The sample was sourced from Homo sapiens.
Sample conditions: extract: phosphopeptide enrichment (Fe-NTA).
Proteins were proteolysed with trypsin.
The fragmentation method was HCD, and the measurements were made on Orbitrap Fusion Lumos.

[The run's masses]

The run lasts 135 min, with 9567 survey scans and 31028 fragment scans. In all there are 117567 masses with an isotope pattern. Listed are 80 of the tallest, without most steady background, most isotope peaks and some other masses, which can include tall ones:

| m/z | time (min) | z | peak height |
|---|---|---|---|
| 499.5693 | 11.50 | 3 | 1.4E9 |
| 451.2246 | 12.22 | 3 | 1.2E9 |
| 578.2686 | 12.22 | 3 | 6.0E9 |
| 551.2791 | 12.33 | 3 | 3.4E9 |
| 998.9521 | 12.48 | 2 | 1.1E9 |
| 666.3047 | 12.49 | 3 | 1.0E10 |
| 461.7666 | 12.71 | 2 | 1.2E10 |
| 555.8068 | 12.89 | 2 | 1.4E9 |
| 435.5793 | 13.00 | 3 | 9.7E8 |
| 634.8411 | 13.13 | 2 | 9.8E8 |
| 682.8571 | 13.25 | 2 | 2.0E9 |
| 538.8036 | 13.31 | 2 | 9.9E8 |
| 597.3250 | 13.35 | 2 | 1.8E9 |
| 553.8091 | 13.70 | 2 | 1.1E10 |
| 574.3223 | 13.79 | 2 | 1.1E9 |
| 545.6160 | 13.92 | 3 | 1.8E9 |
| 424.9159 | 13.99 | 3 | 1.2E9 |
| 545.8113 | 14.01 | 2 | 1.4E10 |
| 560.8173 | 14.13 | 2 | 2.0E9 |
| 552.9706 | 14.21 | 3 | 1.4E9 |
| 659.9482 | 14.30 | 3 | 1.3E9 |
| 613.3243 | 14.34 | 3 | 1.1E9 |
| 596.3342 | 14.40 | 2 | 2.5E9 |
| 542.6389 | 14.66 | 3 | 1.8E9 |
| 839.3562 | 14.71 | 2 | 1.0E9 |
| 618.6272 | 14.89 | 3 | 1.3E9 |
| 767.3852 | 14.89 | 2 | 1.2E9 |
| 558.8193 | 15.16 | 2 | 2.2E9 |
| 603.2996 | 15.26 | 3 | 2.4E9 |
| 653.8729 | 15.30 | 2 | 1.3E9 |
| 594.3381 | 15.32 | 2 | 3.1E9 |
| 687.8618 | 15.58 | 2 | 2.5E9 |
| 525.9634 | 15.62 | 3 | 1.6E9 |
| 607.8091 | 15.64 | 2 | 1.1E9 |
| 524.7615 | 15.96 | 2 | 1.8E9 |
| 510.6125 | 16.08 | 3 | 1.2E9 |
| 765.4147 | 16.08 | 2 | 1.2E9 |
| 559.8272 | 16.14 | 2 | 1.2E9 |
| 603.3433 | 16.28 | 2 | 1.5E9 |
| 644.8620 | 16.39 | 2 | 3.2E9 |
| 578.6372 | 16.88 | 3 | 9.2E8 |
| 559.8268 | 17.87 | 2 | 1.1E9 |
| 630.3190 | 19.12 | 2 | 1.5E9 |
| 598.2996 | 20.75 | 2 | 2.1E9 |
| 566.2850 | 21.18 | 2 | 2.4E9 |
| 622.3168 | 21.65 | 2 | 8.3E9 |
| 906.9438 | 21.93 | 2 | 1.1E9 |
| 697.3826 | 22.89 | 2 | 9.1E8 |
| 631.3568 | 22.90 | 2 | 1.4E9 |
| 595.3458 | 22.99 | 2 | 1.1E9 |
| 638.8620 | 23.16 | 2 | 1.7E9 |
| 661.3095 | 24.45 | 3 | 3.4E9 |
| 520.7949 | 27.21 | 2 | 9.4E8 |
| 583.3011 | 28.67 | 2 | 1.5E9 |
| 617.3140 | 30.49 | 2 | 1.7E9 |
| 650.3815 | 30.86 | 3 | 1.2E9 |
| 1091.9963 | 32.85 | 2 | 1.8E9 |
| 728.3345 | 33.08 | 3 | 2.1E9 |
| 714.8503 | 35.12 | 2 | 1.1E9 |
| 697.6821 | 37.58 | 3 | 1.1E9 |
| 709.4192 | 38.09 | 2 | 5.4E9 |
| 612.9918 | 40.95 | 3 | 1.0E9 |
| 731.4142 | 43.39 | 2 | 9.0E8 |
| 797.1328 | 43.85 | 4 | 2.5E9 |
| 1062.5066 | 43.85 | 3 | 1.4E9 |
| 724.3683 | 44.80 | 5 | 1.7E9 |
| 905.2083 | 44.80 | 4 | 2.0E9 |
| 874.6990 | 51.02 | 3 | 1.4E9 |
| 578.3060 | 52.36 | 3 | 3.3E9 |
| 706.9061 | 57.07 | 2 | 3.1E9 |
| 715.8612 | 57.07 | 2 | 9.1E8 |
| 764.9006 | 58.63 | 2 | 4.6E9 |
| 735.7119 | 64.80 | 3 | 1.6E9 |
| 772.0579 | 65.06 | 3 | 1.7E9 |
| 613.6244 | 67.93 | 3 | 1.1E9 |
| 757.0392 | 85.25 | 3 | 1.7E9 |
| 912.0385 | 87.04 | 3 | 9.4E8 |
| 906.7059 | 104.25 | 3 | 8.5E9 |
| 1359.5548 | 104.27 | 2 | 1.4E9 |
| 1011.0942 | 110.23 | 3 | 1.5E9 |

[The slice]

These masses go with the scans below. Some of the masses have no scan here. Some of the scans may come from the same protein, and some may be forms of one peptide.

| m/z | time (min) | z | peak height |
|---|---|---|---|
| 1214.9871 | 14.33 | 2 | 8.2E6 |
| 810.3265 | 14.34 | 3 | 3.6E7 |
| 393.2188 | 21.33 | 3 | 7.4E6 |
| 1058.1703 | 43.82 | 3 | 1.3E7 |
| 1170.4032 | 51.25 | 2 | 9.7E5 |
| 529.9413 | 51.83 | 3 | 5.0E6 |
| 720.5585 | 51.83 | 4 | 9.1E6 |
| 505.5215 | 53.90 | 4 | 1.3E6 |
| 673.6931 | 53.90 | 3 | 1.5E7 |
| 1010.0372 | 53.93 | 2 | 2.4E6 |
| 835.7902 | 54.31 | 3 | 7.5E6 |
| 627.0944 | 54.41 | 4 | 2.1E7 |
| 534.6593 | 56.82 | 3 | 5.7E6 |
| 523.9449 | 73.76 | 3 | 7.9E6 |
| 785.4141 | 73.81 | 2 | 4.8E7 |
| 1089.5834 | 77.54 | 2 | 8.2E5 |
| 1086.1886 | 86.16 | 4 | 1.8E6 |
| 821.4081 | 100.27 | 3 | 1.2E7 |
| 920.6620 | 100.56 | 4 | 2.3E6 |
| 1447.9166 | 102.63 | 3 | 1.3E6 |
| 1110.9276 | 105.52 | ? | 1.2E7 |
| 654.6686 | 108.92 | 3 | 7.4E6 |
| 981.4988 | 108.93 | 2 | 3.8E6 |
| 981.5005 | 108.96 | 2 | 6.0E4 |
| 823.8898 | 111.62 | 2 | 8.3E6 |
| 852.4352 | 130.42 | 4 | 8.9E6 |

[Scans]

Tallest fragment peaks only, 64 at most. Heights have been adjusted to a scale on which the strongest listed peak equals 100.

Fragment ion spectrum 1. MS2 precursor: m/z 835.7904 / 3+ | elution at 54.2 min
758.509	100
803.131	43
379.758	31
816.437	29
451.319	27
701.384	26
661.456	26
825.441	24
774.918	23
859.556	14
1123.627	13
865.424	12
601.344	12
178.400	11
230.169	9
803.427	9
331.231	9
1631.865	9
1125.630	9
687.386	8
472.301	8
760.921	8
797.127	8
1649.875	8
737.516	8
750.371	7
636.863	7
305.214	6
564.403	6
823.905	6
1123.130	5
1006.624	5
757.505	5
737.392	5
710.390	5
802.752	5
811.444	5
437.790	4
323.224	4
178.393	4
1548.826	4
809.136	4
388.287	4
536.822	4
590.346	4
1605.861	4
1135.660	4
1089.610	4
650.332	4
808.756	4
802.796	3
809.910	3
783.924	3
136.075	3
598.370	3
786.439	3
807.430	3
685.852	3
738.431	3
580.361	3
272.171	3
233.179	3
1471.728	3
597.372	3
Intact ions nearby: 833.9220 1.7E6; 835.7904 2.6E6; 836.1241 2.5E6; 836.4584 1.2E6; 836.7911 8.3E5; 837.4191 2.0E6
Candidate: [TMTpro]-K[TMTpro]HS[Phospho]EEAEFTPPLK[TMTpro], near certain, 99%
Source protein: DNA-directed RNA polymerase I subunit RPA43 (POLR1F, Q3B726)
Assignments: intact tag 305.214, y3++ 331.231, y4++ 379.758, b2++ 437.790, y1 451.319, b3-H3PO4++ 472.301, b4-H3PO4++ 536.822, y2 564.403, b5-H3PO4++ 601.344, b6-H3PO4++ 636.863, b5++ 650.332, y3 661.456, b6++ 685.852, b7-H3PO4++ 701.384, b1 737.516, b7++ 750.371, y4 758.509, b8-H3PO4++ 774.918, precursor-H3PO4+++ 803.131, b8++ 823.905, b9-H3PO4++ 825.441, y5 859.556, b9-H2O++ 865.424, y6 1006.624, y7 1135.660, b8-H3PO4 1548.826, b9-H3PO4 1649.875

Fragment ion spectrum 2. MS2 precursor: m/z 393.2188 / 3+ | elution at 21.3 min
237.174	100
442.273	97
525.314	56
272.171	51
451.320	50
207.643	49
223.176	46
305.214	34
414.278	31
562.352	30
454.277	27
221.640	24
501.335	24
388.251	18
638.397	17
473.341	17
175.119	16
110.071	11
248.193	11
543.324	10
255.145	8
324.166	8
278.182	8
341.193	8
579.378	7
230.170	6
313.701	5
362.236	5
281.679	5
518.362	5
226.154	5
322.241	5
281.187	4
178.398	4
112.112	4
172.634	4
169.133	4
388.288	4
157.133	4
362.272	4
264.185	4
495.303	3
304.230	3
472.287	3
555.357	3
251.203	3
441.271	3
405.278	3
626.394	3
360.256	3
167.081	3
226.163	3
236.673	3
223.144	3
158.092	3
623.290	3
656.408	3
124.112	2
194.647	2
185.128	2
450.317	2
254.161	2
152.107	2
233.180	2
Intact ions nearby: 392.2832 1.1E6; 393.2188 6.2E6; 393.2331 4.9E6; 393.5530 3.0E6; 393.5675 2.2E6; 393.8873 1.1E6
Candidate: [TMTpro]-HIALS[Phospho]PR, very likely, 85% or [TMTpro]-HLALS[Phospho]PR, long shot, 10%
Mass alone cannot separate the I and L versions.
Source protein: DNA-directed RNA polymerase I subunit RPA43 (POLR1F, Q3B726) (or a close relative)
Assignments under the best match: H immonium 110.071, int(IA-CO) 157.133, y1-NH3 158.092, y1 175.119, int(IA) 185.128, b1++ 221.640, y2-H2O 254.161, y2-NH3 255.145, y2 272.171, b2++ 278.182, intact tag 305.214, b3++ 313.701, y3-H3PO4 341.193, a1 414.278, b1 442.273, y4-H3PO4 454.277, y5-H3PO4 525.314, b2 555.357, y5 623.290, b3 626.394, y6-H3PO4 638.397

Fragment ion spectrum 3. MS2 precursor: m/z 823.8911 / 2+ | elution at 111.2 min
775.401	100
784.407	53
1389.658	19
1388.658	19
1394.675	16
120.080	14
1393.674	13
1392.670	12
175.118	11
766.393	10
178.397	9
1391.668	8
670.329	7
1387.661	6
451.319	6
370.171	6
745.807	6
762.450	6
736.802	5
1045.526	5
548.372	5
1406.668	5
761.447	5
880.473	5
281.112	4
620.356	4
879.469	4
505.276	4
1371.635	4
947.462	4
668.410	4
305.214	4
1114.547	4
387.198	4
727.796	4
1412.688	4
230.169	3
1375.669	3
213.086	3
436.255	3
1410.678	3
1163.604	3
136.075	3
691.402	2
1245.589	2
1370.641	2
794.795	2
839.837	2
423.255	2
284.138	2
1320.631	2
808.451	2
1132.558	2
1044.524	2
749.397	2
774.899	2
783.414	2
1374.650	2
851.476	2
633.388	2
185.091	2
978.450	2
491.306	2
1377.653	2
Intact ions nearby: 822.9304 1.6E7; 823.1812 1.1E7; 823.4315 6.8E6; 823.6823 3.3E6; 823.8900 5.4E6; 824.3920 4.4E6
Candidate: [TMTpro]-MS[Phospho]FNLPWPDR, very likely, 90%
Source protein: TBC1 domain family member 23 (TBC1D23, Q9NUY8)
Assignments: F immonium 120.080, y1 175.118, intact tag 305.214, y3-NH3 370.171, y3 387.198, b1 436.255, b2-H3PO4 505.276, y5 670.329, b4-H3PO4 766.393, precursor-H3PO4++ 774.899, y6 783.414, b5-H3PO4 879.469, b5-H3PO4 isotope 880.473, y8 1044.524

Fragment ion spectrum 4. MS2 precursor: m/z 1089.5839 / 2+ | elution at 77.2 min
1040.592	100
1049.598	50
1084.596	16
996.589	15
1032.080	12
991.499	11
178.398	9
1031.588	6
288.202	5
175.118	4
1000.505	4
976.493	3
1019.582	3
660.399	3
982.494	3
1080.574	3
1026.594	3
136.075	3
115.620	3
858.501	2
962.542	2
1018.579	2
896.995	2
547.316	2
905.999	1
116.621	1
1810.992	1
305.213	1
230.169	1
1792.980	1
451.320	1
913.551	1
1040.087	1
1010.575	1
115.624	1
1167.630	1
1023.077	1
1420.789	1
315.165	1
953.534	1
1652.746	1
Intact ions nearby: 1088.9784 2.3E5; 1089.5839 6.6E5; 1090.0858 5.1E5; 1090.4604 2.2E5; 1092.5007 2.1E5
Candidate: [TMTpro]-NQIPRT[Phospho]PENLITEIR, near certain, 99%
Source protein: HAUS augmin-like complex subunit 6 (HAUS6, Q7Z4H7)
Assignments: y1 175.118, y2 288.202, intact tag 305.213, b2 547.316, b3 660.399, y7 858.501, b13-H3PO4++ 896.995, b5 913.551, b14-H3PO4++ 953.534, b6-H3PO4 996.589, precursor-H3PO4++ 1040.592, precursor-H2O++ 1080.574, y9 1084.596, y10-H3PO4 1167.630, y12-H3PO4 1420.789, b13-H3PO4 1792.980

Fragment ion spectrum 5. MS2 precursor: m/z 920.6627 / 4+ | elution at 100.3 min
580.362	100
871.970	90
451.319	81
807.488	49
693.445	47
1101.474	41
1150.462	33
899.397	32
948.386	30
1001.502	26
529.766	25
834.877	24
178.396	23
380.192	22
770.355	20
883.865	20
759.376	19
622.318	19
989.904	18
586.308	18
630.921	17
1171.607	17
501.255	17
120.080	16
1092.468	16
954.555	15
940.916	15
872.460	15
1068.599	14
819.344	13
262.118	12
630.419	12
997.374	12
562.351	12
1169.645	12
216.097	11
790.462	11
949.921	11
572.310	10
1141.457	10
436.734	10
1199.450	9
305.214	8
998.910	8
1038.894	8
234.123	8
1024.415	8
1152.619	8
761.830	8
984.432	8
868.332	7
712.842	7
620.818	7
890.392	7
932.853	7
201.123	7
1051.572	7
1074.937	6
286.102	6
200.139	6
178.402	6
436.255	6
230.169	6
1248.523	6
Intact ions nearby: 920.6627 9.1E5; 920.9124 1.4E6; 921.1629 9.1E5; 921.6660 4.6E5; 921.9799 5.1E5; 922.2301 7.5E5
Candidate: [TMTpro]-MADHLEGLS[Phospho]S[Phospho]DDEETSTDITNFNLEK[TMTpro], near certain, 99%
Source protein: PAX3- and PAX7-binding protein 1 (PAXBP1, Q9Y5B6)
Assignments: F immonium 120.080, int(TN) 216.097, int(NF-CO) 234.123, int(NF) 262.118, intact tag 305.214, b4++ 380.192, b1 436.255, b5++ 436.734, y1 451.319, b6++ 501.255, b7++ 529.766, y2-H2O 562.351, y2 580.362, b8++ 586.308, b9-H3PO4++ 620.818, b3 622.318, y3 693.445, b4 759.376, b11-H3PO4++ 761.830, y4-NH3 790.462, y4 807.488, b12-H3PO4++ 819.344, b12++ 868.332, b5 872.460, b13-H3PO4++ 883.865, b13++ 932.853, b14-H3PO4++ 948.386, y5 954.555, b14++ 997.374, b15-H3PO4++ 998.910, b6 1001.502, b15-H2O++ 1038.894, y6-NH3 1051.572, y6 1068.599, b18-H3PO4++ 1150.462, y7-NH3 1152.619, y7 1169.645, b8 1171.607, b18++ 1199.450

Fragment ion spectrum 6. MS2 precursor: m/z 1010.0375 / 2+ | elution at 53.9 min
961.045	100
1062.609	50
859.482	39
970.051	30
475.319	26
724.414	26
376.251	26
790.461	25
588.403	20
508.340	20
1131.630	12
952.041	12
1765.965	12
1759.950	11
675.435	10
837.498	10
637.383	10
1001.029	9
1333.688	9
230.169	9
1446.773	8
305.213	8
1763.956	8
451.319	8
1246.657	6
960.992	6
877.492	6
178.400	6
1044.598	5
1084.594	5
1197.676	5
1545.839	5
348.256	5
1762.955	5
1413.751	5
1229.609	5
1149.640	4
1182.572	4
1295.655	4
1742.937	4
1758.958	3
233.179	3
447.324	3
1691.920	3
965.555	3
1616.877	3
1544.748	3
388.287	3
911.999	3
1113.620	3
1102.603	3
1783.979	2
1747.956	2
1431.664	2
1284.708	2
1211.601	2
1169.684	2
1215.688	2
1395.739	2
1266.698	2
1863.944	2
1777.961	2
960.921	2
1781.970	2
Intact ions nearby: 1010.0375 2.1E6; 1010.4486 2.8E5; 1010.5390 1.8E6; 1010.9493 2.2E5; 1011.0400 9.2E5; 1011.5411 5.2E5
Candidate: [TMTpro]-AVLSDS[Phospho]PQLSEGK[TMTpro], near certain, 99%
Source protein: HAUS augmin-like complex subunit 6 (HAUS6, Q7Z4H7)
Assignments: intact tag 305.213, a1 348.256, b1 376.251, a2 447.324, y1 451.319, b2 475.319, y2 508.340, b3 588.403, y3 637.383, b4 675.435, y4 724.414, b5 790.461, y5 837.498, b6-H3PO4 859.482, precursor-H3PO4++ 961.045, y6 965.555, precursor-H2O++ 1001.029, y7-H2O 1044.598, y7 1062.609, b8-H3PO4 1084.594, y8-H3PO4 1131.630, b8 1182.572, b9-H3PO4 1197.676, y8-H2O 1211.601, y8 1229.609, y9-H3PO4 1246.657, b10-H3PO4 1284.708, b9 1295.655, y10-H3PO4 1333.688, b11-H3PO4 1413.751, y10 1431.664, y11-H3PO4 1446.773, y11 1544.748, y12-H3PO4 1545.839

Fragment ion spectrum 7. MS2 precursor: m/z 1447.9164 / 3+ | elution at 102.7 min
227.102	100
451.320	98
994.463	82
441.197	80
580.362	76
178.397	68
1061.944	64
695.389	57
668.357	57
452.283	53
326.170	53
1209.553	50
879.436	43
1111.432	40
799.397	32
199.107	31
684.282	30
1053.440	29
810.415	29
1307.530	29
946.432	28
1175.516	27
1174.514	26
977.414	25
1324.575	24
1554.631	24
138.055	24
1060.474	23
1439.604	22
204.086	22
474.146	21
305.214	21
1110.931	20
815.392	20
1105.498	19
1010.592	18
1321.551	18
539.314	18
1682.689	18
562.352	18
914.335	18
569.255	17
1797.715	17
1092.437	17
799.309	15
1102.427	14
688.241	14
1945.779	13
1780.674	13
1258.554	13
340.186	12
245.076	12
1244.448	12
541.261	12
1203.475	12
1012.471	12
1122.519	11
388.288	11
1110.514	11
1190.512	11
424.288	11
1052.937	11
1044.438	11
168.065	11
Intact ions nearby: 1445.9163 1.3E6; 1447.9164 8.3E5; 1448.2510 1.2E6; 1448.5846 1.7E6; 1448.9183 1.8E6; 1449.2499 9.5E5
Candidate: [TMTpro]-FSEMM[Oxidation]NNM[Oxidation]GGDEDVDLPEVDGADDDSQDS[Phospho]DDEK[TMTpro], toss-up, 55% or [TMTpro]-FSEM[Oxidation]MNNM[Oxidation]GGDEDVDLPEVDGADDDSQDS[Phospho]DDEK[TMTpro], toss-up, 45%
The peaks do not settle the modification site.
Source protein: Prostaglandin E synthase 3 (PTGES3, Q15185)
Assignments under the best match: int(PE-CO) 199.107, int(PE) 227.102, int(DE) 245.076, intact tag 305.214, int(DLP) 326.170, int(LPE) 340.186, a1 424.288, int(PEVD) 441.197, y1 451.320, b1 452.283, b2 539.314, y2-H2O 562.352, int(PEVDGA) 569.255, y2 580.362, b3 668.357, y3 695.389, b4 799.397, y4 810.415, y5-H3PO4 879.436, b5 946.432, y5 977.414, y6-H3PO4 994.463, b6 1060.474, y17-H3PO4++ 1061.944, y6 1092.437, y17-NH3++ 1102.427, b7-CH4SO 1110.514, y17++ 1110.931, y17++ isotope 1111.432, y7-H3PO4 1122.519, b7 1174.514, b7 isotope 1175.516, y7-NH3 1203.475, y8-H3PO4 1209.553, y8 1307.530, b8 1321.551, y9-H3PO4 1324.575, y10-H3PO4 1439.604, y11-H3PO4 1554.631, y13-H3PO4 1682.689, y13 1780.674, y14-H3PO4 1797.715

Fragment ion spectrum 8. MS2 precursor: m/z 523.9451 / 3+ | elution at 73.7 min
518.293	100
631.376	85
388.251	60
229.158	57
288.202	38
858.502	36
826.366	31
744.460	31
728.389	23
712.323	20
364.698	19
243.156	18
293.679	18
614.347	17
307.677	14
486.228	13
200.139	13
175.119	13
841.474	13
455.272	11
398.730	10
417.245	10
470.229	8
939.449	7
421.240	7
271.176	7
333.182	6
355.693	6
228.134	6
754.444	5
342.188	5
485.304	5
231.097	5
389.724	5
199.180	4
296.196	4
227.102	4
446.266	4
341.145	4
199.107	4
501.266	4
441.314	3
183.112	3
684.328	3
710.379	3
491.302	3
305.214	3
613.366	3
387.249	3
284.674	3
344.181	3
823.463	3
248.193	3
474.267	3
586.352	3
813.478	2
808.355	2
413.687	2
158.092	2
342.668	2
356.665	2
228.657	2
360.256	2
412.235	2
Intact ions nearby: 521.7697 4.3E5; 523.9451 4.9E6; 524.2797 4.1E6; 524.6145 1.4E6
Relative to scan 4, this peptide measures about 608.34 Da lighter. The peaks in common include scan 4's y1, y2 and y7.
Candidate: [TMTpro]-T[Phospho]PENLITEIR, near certain, 99%
Source protein: HAUS augmin-like complex subunit 6 (HAUS6, Q7Z4H7)
Assignments: y1-NH3 158.092, y1 175.119, int(PE-CO) 199.107, int(NL-CO) 200.139, int(PE) 227.102, int(NL) 228.134, int(TE) 231.097, y2-NH3 271.176, y2 288.202, intact tag 305.214, y5-NH3++ 307.677, int(PEN) 341.145, int(ITE) 344.181, y3 417.245, y7-NH3++ 421.240, b2-H3PO4 485.304, b1 486.228, y4-NH3 501.266, y4 518.293, y5-H2O 613.366, b3-H3PO4 614.347, y5 631.376, a3 684.328, b3 712.323, b4-H3PO4 728.389, y6 744.460, b4-H2O 808.355, b4 826.366, b5-H3PO4 841.474, y7 858.502, b5 939.449

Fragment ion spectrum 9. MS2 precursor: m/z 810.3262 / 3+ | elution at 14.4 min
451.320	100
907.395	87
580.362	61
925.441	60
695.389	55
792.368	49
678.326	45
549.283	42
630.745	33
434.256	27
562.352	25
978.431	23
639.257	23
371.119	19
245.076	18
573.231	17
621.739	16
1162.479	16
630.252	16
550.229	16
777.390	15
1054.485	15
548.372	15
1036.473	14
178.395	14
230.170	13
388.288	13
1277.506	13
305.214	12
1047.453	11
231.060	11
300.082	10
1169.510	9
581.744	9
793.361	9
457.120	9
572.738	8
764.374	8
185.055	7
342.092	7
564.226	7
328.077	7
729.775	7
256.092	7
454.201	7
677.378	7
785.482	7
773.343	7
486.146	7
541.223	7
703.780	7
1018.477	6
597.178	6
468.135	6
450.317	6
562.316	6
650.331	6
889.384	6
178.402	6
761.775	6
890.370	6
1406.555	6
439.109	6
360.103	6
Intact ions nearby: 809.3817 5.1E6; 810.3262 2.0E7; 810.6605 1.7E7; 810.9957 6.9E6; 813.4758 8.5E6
Candidate: [TMTpro]-EDENDAS[Phospho]DDEDDDEK[TMTpro], near certain, 99%
Source protein: PAX3- and PAX7-binding protein 1 (PAXBP1, Q9Y5B6)
Assignments: int(DD) 231.060, int(DE) 245.076, intact tag 305.214, int(DDE-H2O) 342.092, int(DDE) 360.103, b1 434.256, y1 451.320, b2 549.283, y2-H2O 562.352, y2 580.362, a3 650.331, y3-H2O 677.378, b3 678.326, y3 695.389, a4 764.374, b4 792.368, b5-H2O 889.384, b5-NH3 890.370, b5 907.395, y5 925.441, b6 978.431, y6-H2O 1036.473, b7-H3PO4 1047.453, y6 1054.485, b8-H3PO4 1162.479, y7 1169.510, b9-H3PO4 1277.506, b10-H3PO4 1406.555

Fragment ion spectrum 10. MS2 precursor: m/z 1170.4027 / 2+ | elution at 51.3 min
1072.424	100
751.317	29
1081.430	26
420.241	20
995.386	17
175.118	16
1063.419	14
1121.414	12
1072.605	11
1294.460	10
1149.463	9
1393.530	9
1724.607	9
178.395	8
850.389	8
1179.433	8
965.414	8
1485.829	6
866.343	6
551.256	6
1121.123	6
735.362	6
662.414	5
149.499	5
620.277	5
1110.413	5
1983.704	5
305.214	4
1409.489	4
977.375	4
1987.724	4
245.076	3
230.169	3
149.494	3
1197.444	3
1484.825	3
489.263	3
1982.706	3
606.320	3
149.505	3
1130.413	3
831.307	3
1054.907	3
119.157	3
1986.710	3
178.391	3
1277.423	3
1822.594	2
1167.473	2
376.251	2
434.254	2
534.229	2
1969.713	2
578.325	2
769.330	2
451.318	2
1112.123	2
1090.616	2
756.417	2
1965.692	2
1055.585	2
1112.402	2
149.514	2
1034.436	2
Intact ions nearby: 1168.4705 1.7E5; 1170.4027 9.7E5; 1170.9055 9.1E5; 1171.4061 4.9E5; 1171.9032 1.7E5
Candidate: [TMTpro]-DWEDDS[Phospho]DEDMS[Phospho]NFDR, near certain, 99%
Source protein: Prostaglandin E synthase 3 (PTGES3, Q15185)
Assignments: y1 175.118, intact tag 305.214, b1 420.241, y4-NH3 534.229, y4 551.256, a2 578.325, b2 606.320, y5-H3PO4 620.277, b3 735.362, y6-H3PO4 751.317, b4 850.389, y7-H3PO4 866.343, b5 965.414, y8-H3PO4 995.386, b6-H3PO4 1034.436, y9-H3PO4 1110.413, precursor-H3PO4++ 1121.414, b7-H3PO4 1149.463, y10-H3PO4 1277.423, b9-H3PO4 1393.530, y14-H3PO4 1822.594

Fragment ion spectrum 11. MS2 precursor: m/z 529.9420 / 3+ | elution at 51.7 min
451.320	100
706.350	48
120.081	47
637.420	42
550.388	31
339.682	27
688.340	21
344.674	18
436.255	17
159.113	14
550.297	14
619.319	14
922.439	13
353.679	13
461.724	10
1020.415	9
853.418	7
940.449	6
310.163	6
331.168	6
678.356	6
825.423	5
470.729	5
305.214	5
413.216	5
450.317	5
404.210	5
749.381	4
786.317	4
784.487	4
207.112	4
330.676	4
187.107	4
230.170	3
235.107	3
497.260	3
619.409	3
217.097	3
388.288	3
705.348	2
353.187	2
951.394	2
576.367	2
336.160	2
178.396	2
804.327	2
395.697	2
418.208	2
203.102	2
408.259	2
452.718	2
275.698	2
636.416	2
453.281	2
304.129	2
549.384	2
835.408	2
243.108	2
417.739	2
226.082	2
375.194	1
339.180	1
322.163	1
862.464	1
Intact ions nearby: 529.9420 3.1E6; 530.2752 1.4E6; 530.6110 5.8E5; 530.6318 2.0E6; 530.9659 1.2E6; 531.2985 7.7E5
Candidate: unassigned

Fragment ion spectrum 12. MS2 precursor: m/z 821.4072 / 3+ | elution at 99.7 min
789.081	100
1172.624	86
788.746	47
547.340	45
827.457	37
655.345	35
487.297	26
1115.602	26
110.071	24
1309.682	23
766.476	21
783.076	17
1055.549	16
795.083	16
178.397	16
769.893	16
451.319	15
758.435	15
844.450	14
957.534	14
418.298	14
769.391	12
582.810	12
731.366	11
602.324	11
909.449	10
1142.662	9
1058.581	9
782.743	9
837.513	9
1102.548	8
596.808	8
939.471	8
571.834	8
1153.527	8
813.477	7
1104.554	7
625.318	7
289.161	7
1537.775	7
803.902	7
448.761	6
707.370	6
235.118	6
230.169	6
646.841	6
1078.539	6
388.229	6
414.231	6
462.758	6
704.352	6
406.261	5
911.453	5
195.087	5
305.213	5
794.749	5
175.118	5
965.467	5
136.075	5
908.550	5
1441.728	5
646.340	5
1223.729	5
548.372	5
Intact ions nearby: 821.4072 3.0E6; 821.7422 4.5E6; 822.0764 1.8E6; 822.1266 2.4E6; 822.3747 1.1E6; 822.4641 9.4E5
Candidate: [TMTpro]-LEPNS[Phospho]PMHGGTLLEDVVGGR, near certain, 99%
Source protein: HAUS augmin-like complex subunit 6 (HAUS6, Q7Z4H7)
Assignments: H immonium 110.071, y1 175.118, int(HG) 195.087, y3 289.161, intact tag 305.213, y4 388.229, b1 418.298, y5 487.297, b2 547.340, b8-H3PO4++ 596.808, y6 602.324, b9-H3PO4++ 625.318, y13-H2O++ 646.340, y13-H2O++ isotope 646.841, y13++ 655.345, b11-H3PO4++ 704.352, y7 731.366, b4 758.435, y15++ 769.391, y15++ isotope 769.893, precursor-H3PO4+++ 788.746, precursor-H3PO4+++ isotope 789.081, y16-H3PO4++ 803.902, b5-H3PO4 827.457, y8 844.450, y18-H3PO4++ 909.449, b15-H3PO4++ 939.471, y9 957.534, b7-H3PO4 1055.549, y10 1058.581, y11 1115.602, b7 1153.527, y12 1172.624, y13 1309.682, y15 1537.775

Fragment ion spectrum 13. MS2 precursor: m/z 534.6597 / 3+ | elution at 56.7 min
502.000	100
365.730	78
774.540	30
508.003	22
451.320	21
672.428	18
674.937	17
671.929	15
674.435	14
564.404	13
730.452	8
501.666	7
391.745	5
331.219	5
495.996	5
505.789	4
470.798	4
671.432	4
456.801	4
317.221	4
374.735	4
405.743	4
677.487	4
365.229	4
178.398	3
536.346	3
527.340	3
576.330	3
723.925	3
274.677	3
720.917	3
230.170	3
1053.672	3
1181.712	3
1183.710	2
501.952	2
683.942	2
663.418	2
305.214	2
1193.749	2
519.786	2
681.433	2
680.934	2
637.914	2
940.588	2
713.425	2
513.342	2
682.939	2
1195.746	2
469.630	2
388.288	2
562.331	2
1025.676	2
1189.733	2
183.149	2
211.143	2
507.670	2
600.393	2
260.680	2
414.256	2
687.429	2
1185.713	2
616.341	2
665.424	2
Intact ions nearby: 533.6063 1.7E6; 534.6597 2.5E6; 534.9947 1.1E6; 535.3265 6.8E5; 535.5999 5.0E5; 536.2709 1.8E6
Candidate: [TMTpro]-RSLS[Phospho]PLIK[TMTpro], near certain, 99%
Source protein: HAUS augmin-like complex subunit 6 (HAUS6, Q7Z4H7)
Assignments: int(PL-CO) 183.149, int(PL) 211.143, b2++ 274.677, intact tag 305.214, b3++ 331.219, b4-H3PO4++ 365.730, b5-H3PO4++ 414.256, y1 451.320, b6-H3PO4++ 470.798, precursor-H3PO4+++ 502.000, b6++ 519.786, b7-H3PO4++ 527.340, y7-H2O++ 562.331, y2 564.404, b7++ 576.330, y3 677.487, b4-H3PO4 730.452, y4 774.540, b6-H3PO4 940.588, b7-H3PO4 1053.672

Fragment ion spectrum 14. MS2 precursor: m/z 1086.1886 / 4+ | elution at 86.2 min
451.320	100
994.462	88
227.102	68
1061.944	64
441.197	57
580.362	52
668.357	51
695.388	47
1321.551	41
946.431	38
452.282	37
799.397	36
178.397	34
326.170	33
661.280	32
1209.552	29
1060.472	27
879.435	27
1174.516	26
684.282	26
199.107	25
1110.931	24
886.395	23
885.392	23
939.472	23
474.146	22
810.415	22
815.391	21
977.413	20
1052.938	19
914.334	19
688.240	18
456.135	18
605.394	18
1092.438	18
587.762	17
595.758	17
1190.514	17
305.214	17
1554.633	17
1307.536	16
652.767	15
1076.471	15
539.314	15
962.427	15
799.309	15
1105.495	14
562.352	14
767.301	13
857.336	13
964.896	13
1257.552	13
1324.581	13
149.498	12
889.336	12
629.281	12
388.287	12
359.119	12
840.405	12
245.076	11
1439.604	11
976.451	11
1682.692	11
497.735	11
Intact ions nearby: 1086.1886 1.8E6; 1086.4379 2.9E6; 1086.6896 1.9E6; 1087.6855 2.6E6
Candidate: [TMTpro]-FSEMM[Oxidation]NNM[Oxidation]GGDEDVDLPEVDGADDDSQDS[Phospho]DDEK[TMTpro], toss-up, 55% or [TMTpro]-FSEM[Oxidation]MNNM[Oxidation]GGDEDVDLPEVDGADDDSQDS[Phospho]DDEK[TMTpro], long shot, 30% or [TMTpro]-FSEM[Oxidation]M[Oxidation]NNMGGDEDVDLPEVDGADDDSQDS[Phospho]DDEK[TMTpro], long shot, 15%
The peaks do not settle the modification site.
Source protein: Prostaglandin E synthase 3 (PTGES3, Q15185)
Assignments under the best match: int(PE-CO) 199.107, int(PE) 227.102, int(DE) 245.076, intact tag 305.214, int(DLP) 326.170, int(GGDE) 359.119, int(PEVD) 441.197, y1 451.320, b1 452.282, y6-H3PO4++ 497.735, b2 539.314, y2-H2O 562.352, y2 580.362, b3 668.357, y3 695.388, b4 799.397, y4 810.415, y5-H3PO4 879.435, b5 946.431, y5 977.413, y6-H3PO4 994.462, b6 1060.472, y17-H3PO4++ 1061.944, y6 1092.438, y17++ 1110.931, b7 1174.516, y8-H3PO4 1209.552, b8-CH4SO 1257.552, y8 1307.536, b8 1321.551, y9-H3PO4 1324.581, y10-H3PO4 1439.604, y11-H3PO4 1554.633, y13-H3PO4 1682.692

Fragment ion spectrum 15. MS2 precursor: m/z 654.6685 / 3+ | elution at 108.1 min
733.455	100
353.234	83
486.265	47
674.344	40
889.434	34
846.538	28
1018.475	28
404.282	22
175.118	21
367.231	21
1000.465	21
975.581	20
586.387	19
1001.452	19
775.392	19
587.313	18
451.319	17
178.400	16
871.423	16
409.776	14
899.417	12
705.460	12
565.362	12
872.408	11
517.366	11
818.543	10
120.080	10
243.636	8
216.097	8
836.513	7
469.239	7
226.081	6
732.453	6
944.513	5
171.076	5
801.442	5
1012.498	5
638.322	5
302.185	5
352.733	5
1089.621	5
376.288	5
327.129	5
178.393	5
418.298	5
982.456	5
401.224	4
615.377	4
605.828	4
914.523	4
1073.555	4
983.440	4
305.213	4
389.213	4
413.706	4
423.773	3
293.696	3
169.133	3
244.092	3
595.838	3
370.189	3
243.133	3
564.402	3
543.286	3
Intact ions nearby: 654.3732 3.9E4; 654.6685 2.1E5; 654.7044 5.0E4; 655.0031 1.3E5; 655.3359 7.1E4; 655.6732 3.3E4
Candidate: [TMTpro]-VIS[Phospho]FIENTSTPVDR, near certain, 99%
Source protein: TBC1 domain family member 23 (TBC1D23, Q9NUY8)
Assignments: F immonium 120.080, y1 175.118, int(NT) 216.097, int(EN-H2O) 226.081, int(IE) 243.133, y4++ 243.636, int(EN) 244.092, intact tag 305.213, a1 376.288, y3 389.213, b1 404.282, y4-NH3 469.239, y4 486.265, b2 517.366, b3-H3PO4 586.387, y5 587.313, y6 674.344, b4-H3PO4 733.455, y7 775.392, b5-H3PO4 846.538, y8-H2O 871.423, y8-NH3 872.408, y8 889.434, b5 944.513, b6-H3PO4 975.581, y9-H2O 1000.465, y9-NH3 1001.452, y9 1018.475, b6 1073.555, b7-H3PO4 1089.621

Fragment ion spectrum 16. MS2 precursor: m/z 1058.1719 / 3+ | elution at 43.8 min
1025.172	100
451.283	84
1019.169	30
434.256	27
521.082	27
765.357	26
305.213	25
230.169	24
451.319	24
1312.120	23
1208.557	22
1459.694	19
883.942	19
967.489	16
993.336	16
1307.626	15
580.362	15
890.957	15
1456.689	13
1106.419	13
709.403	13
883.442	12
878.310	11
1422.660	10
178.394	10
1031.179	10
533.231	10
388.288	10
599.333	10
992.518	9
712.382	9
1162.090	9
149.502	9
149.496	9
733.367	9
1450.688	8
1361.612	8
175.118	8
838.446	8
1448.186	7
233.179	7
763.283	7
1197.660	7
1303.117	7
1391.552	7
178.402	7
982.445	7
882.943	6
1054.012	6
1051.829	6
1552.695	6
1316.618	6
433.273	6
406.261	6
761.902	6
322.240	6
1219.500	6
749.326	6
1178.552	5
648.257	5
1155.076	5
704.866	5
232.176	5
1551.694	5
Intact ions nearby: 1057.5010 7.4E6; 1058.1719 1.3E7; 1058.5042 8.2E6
Candidate: [TMTpro]-ESN[Deamidated]DK[TMTpro]PEIEDVGS[Phospho]DEEEEK[TMTpro] via the M+1 peak, very likely, 85%
Source protein: Putative heat shock protein HSP 90-alpha A5 (HSP90AA5P, Q58FG0)
Assignments: intact tag 305.213, a1 406.261, b1 434.256, y1 451.319, y2 580.362, y3 709.403, y4 838.446, b10++ 883.942, y5 967.489, precursor-H3PO4+++ 1025.172, precursor-H2O+++ 1051.829, b14-H3PO4++ 1054.012, y15-H3PO4++ 1162.090, y8-H3PO4 1208.557, y9-H3PO4 1307.626, y10-H3PO4 1422.660, y11-H3PO4 1551.694, y11-H3PO4 isotope 1552.695

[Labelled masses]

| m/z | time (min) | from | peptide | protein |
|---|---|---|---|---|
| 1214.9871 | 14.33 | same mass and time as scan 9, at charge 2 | [TMTpro]-EDENDAS[Phospho]DDEDDDEK[TMTpro] | PAXBP1 |
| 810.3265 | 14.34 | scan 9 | [TMTpro]-EDENDAS[Phospho]DDEDDDEK[TMTpro] | PAXBP1 |
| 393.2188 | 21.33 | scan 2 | [TMTpro]-HIALS[Phospho]PR | POLR1F (or a close relative) |
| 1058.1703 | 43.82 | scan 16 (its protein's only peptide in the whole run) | [TMTpro]-ESN[Deamidated]DK[TMTpro]PEIEDVGS[Phospho]DEEEEK[TMTpro] via the M+1 peak | HSP90AA5P (rests on one peptide) |
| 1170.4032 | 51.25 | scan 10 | [TMTpro]-DWEDDS[Phospho]DEDMS[Phospho]NFDR | PTGES3 |
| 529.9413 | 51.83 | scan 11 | unassigned | - |
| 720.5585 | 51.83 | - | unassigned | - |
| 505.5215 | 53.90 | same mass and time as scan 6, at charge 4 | [TMTpro]-AVLSDS[Phospho]PQLSEGK[TMTpro] | HAUS6 |
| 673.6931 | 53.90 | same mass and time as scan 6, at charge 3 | [TMTpro]-AVLSDS[Phospho]PQLSEGK[TMTpro] | HAUS6 |
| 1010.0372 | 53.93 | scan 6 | [TMTpro]-AVLSDS[Phospho]PQLSEGK[TMTpro] | HAUS6 |
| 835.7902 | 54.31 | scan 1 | [TMTpro]-K[TMTpro]HS[Phospho]EEAEFTPPLK[TMTpro] | POLR1F |
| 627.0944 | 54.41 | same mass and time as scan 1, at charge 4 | [TMTpro]-K[TMTpro]HS[Phospho]EEAEFTPPLK[TMTpro] | POLR1F |
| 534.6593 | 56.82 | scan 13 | [TMTpro]-RSLS[Phospho]PLIK[TMTpro] | HAUS6 |
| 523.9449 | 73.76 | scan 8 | [TMTpro]-T[Phospho]PENLITEIR | HAUS6 |
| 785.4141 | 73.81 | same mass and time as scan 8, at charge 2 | [TMTpro]-T[Phospho]PENLITEIR | HAUS6 |
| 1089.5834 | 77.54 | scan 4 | [TMTpro]-NQIPRT[Phospho]PENLITEIR | HAUS6 |
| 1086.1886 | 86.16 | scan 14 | [TMTpro]-FSEMM[Oxidation]NNM[Oxidation]GGDEDVDLPEVDGADDDSQDS[Phospho]DDEK[TMTpro] (site uncertain) | PTGES3 |
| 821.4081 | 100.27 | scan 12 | [TMTpro]-LEPNS[Phospho]PMHGGTLLEDVVGGR | HAUS6 |
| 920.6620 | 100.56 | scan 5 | [TMTpro]-MADHLEGLS[Phospho]S[Phospho]DDEETSTDITNFNLEK[TMTpro] | PAXBP1 |
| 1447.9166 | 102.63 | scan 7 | [TMTpro]-FSEMM[Oxidation]NNM[Oxidation]GGDEDVDLPEVDGADDDSQDS[Phospho]DDEK[TMTpro] (site uncertain) | PTGES3 |
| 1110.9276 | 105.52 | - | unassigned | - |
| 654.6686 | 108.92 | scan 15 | [TMTpro]-VIS[Phospho]FIENTSTPVDR | TBC1D23 |
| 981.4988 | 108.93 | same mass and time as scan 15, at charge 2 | [TMTpro]-VIS[Phospho]FIENTSTPVDR | TBC1D23 |
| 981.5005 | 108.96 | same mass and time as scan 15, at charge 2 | [TMTpro]-VIS[Phospho]FIENTSTPVDR | TBC1D23 |
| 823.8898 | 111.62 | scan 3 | [TMTpro]-MS[Phospho]FNLPWPDR | TBC1D23 |
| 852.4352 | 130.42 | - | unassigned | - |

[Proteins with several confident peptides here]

- Scans 1 and 2: 2 peptides of DNA-directed RNA polymerase I subunit RPA43 (POLR1F, Q3B726). These scans cover residues 56-62 and 314-326 of its 338 residues. 1 of the peptides could also come from a close relative.
- Scans 3 and 15: 2 peptides of TBC1 domain family member 23 (TBC1D23, Q9NUY8). These scans cover residues 505-528 of its 699 residues.
- Scans 4, 6, 8, 12 and 13: 5 peptides of HAUS augmin-like complex subunit 6 (HAUS6, Q7Z4H7). These scans cover residues 547-559, 579-593, 801-820 and 905-912 of its 955 residues.
- Scans 5 and 9: 2 peptides of PAX3- and PAX7-binding protein 1 (PAXBP1, Q9Y5B6). These scans cover residues 256-270 and 549-574 of its 917 residues.
- Scans 7, 10 and 14: 2 peptides of Prostaglandin E synthase 3 (PTGES3, Q15185). These scans cover residues 108-155 of its 160 residues.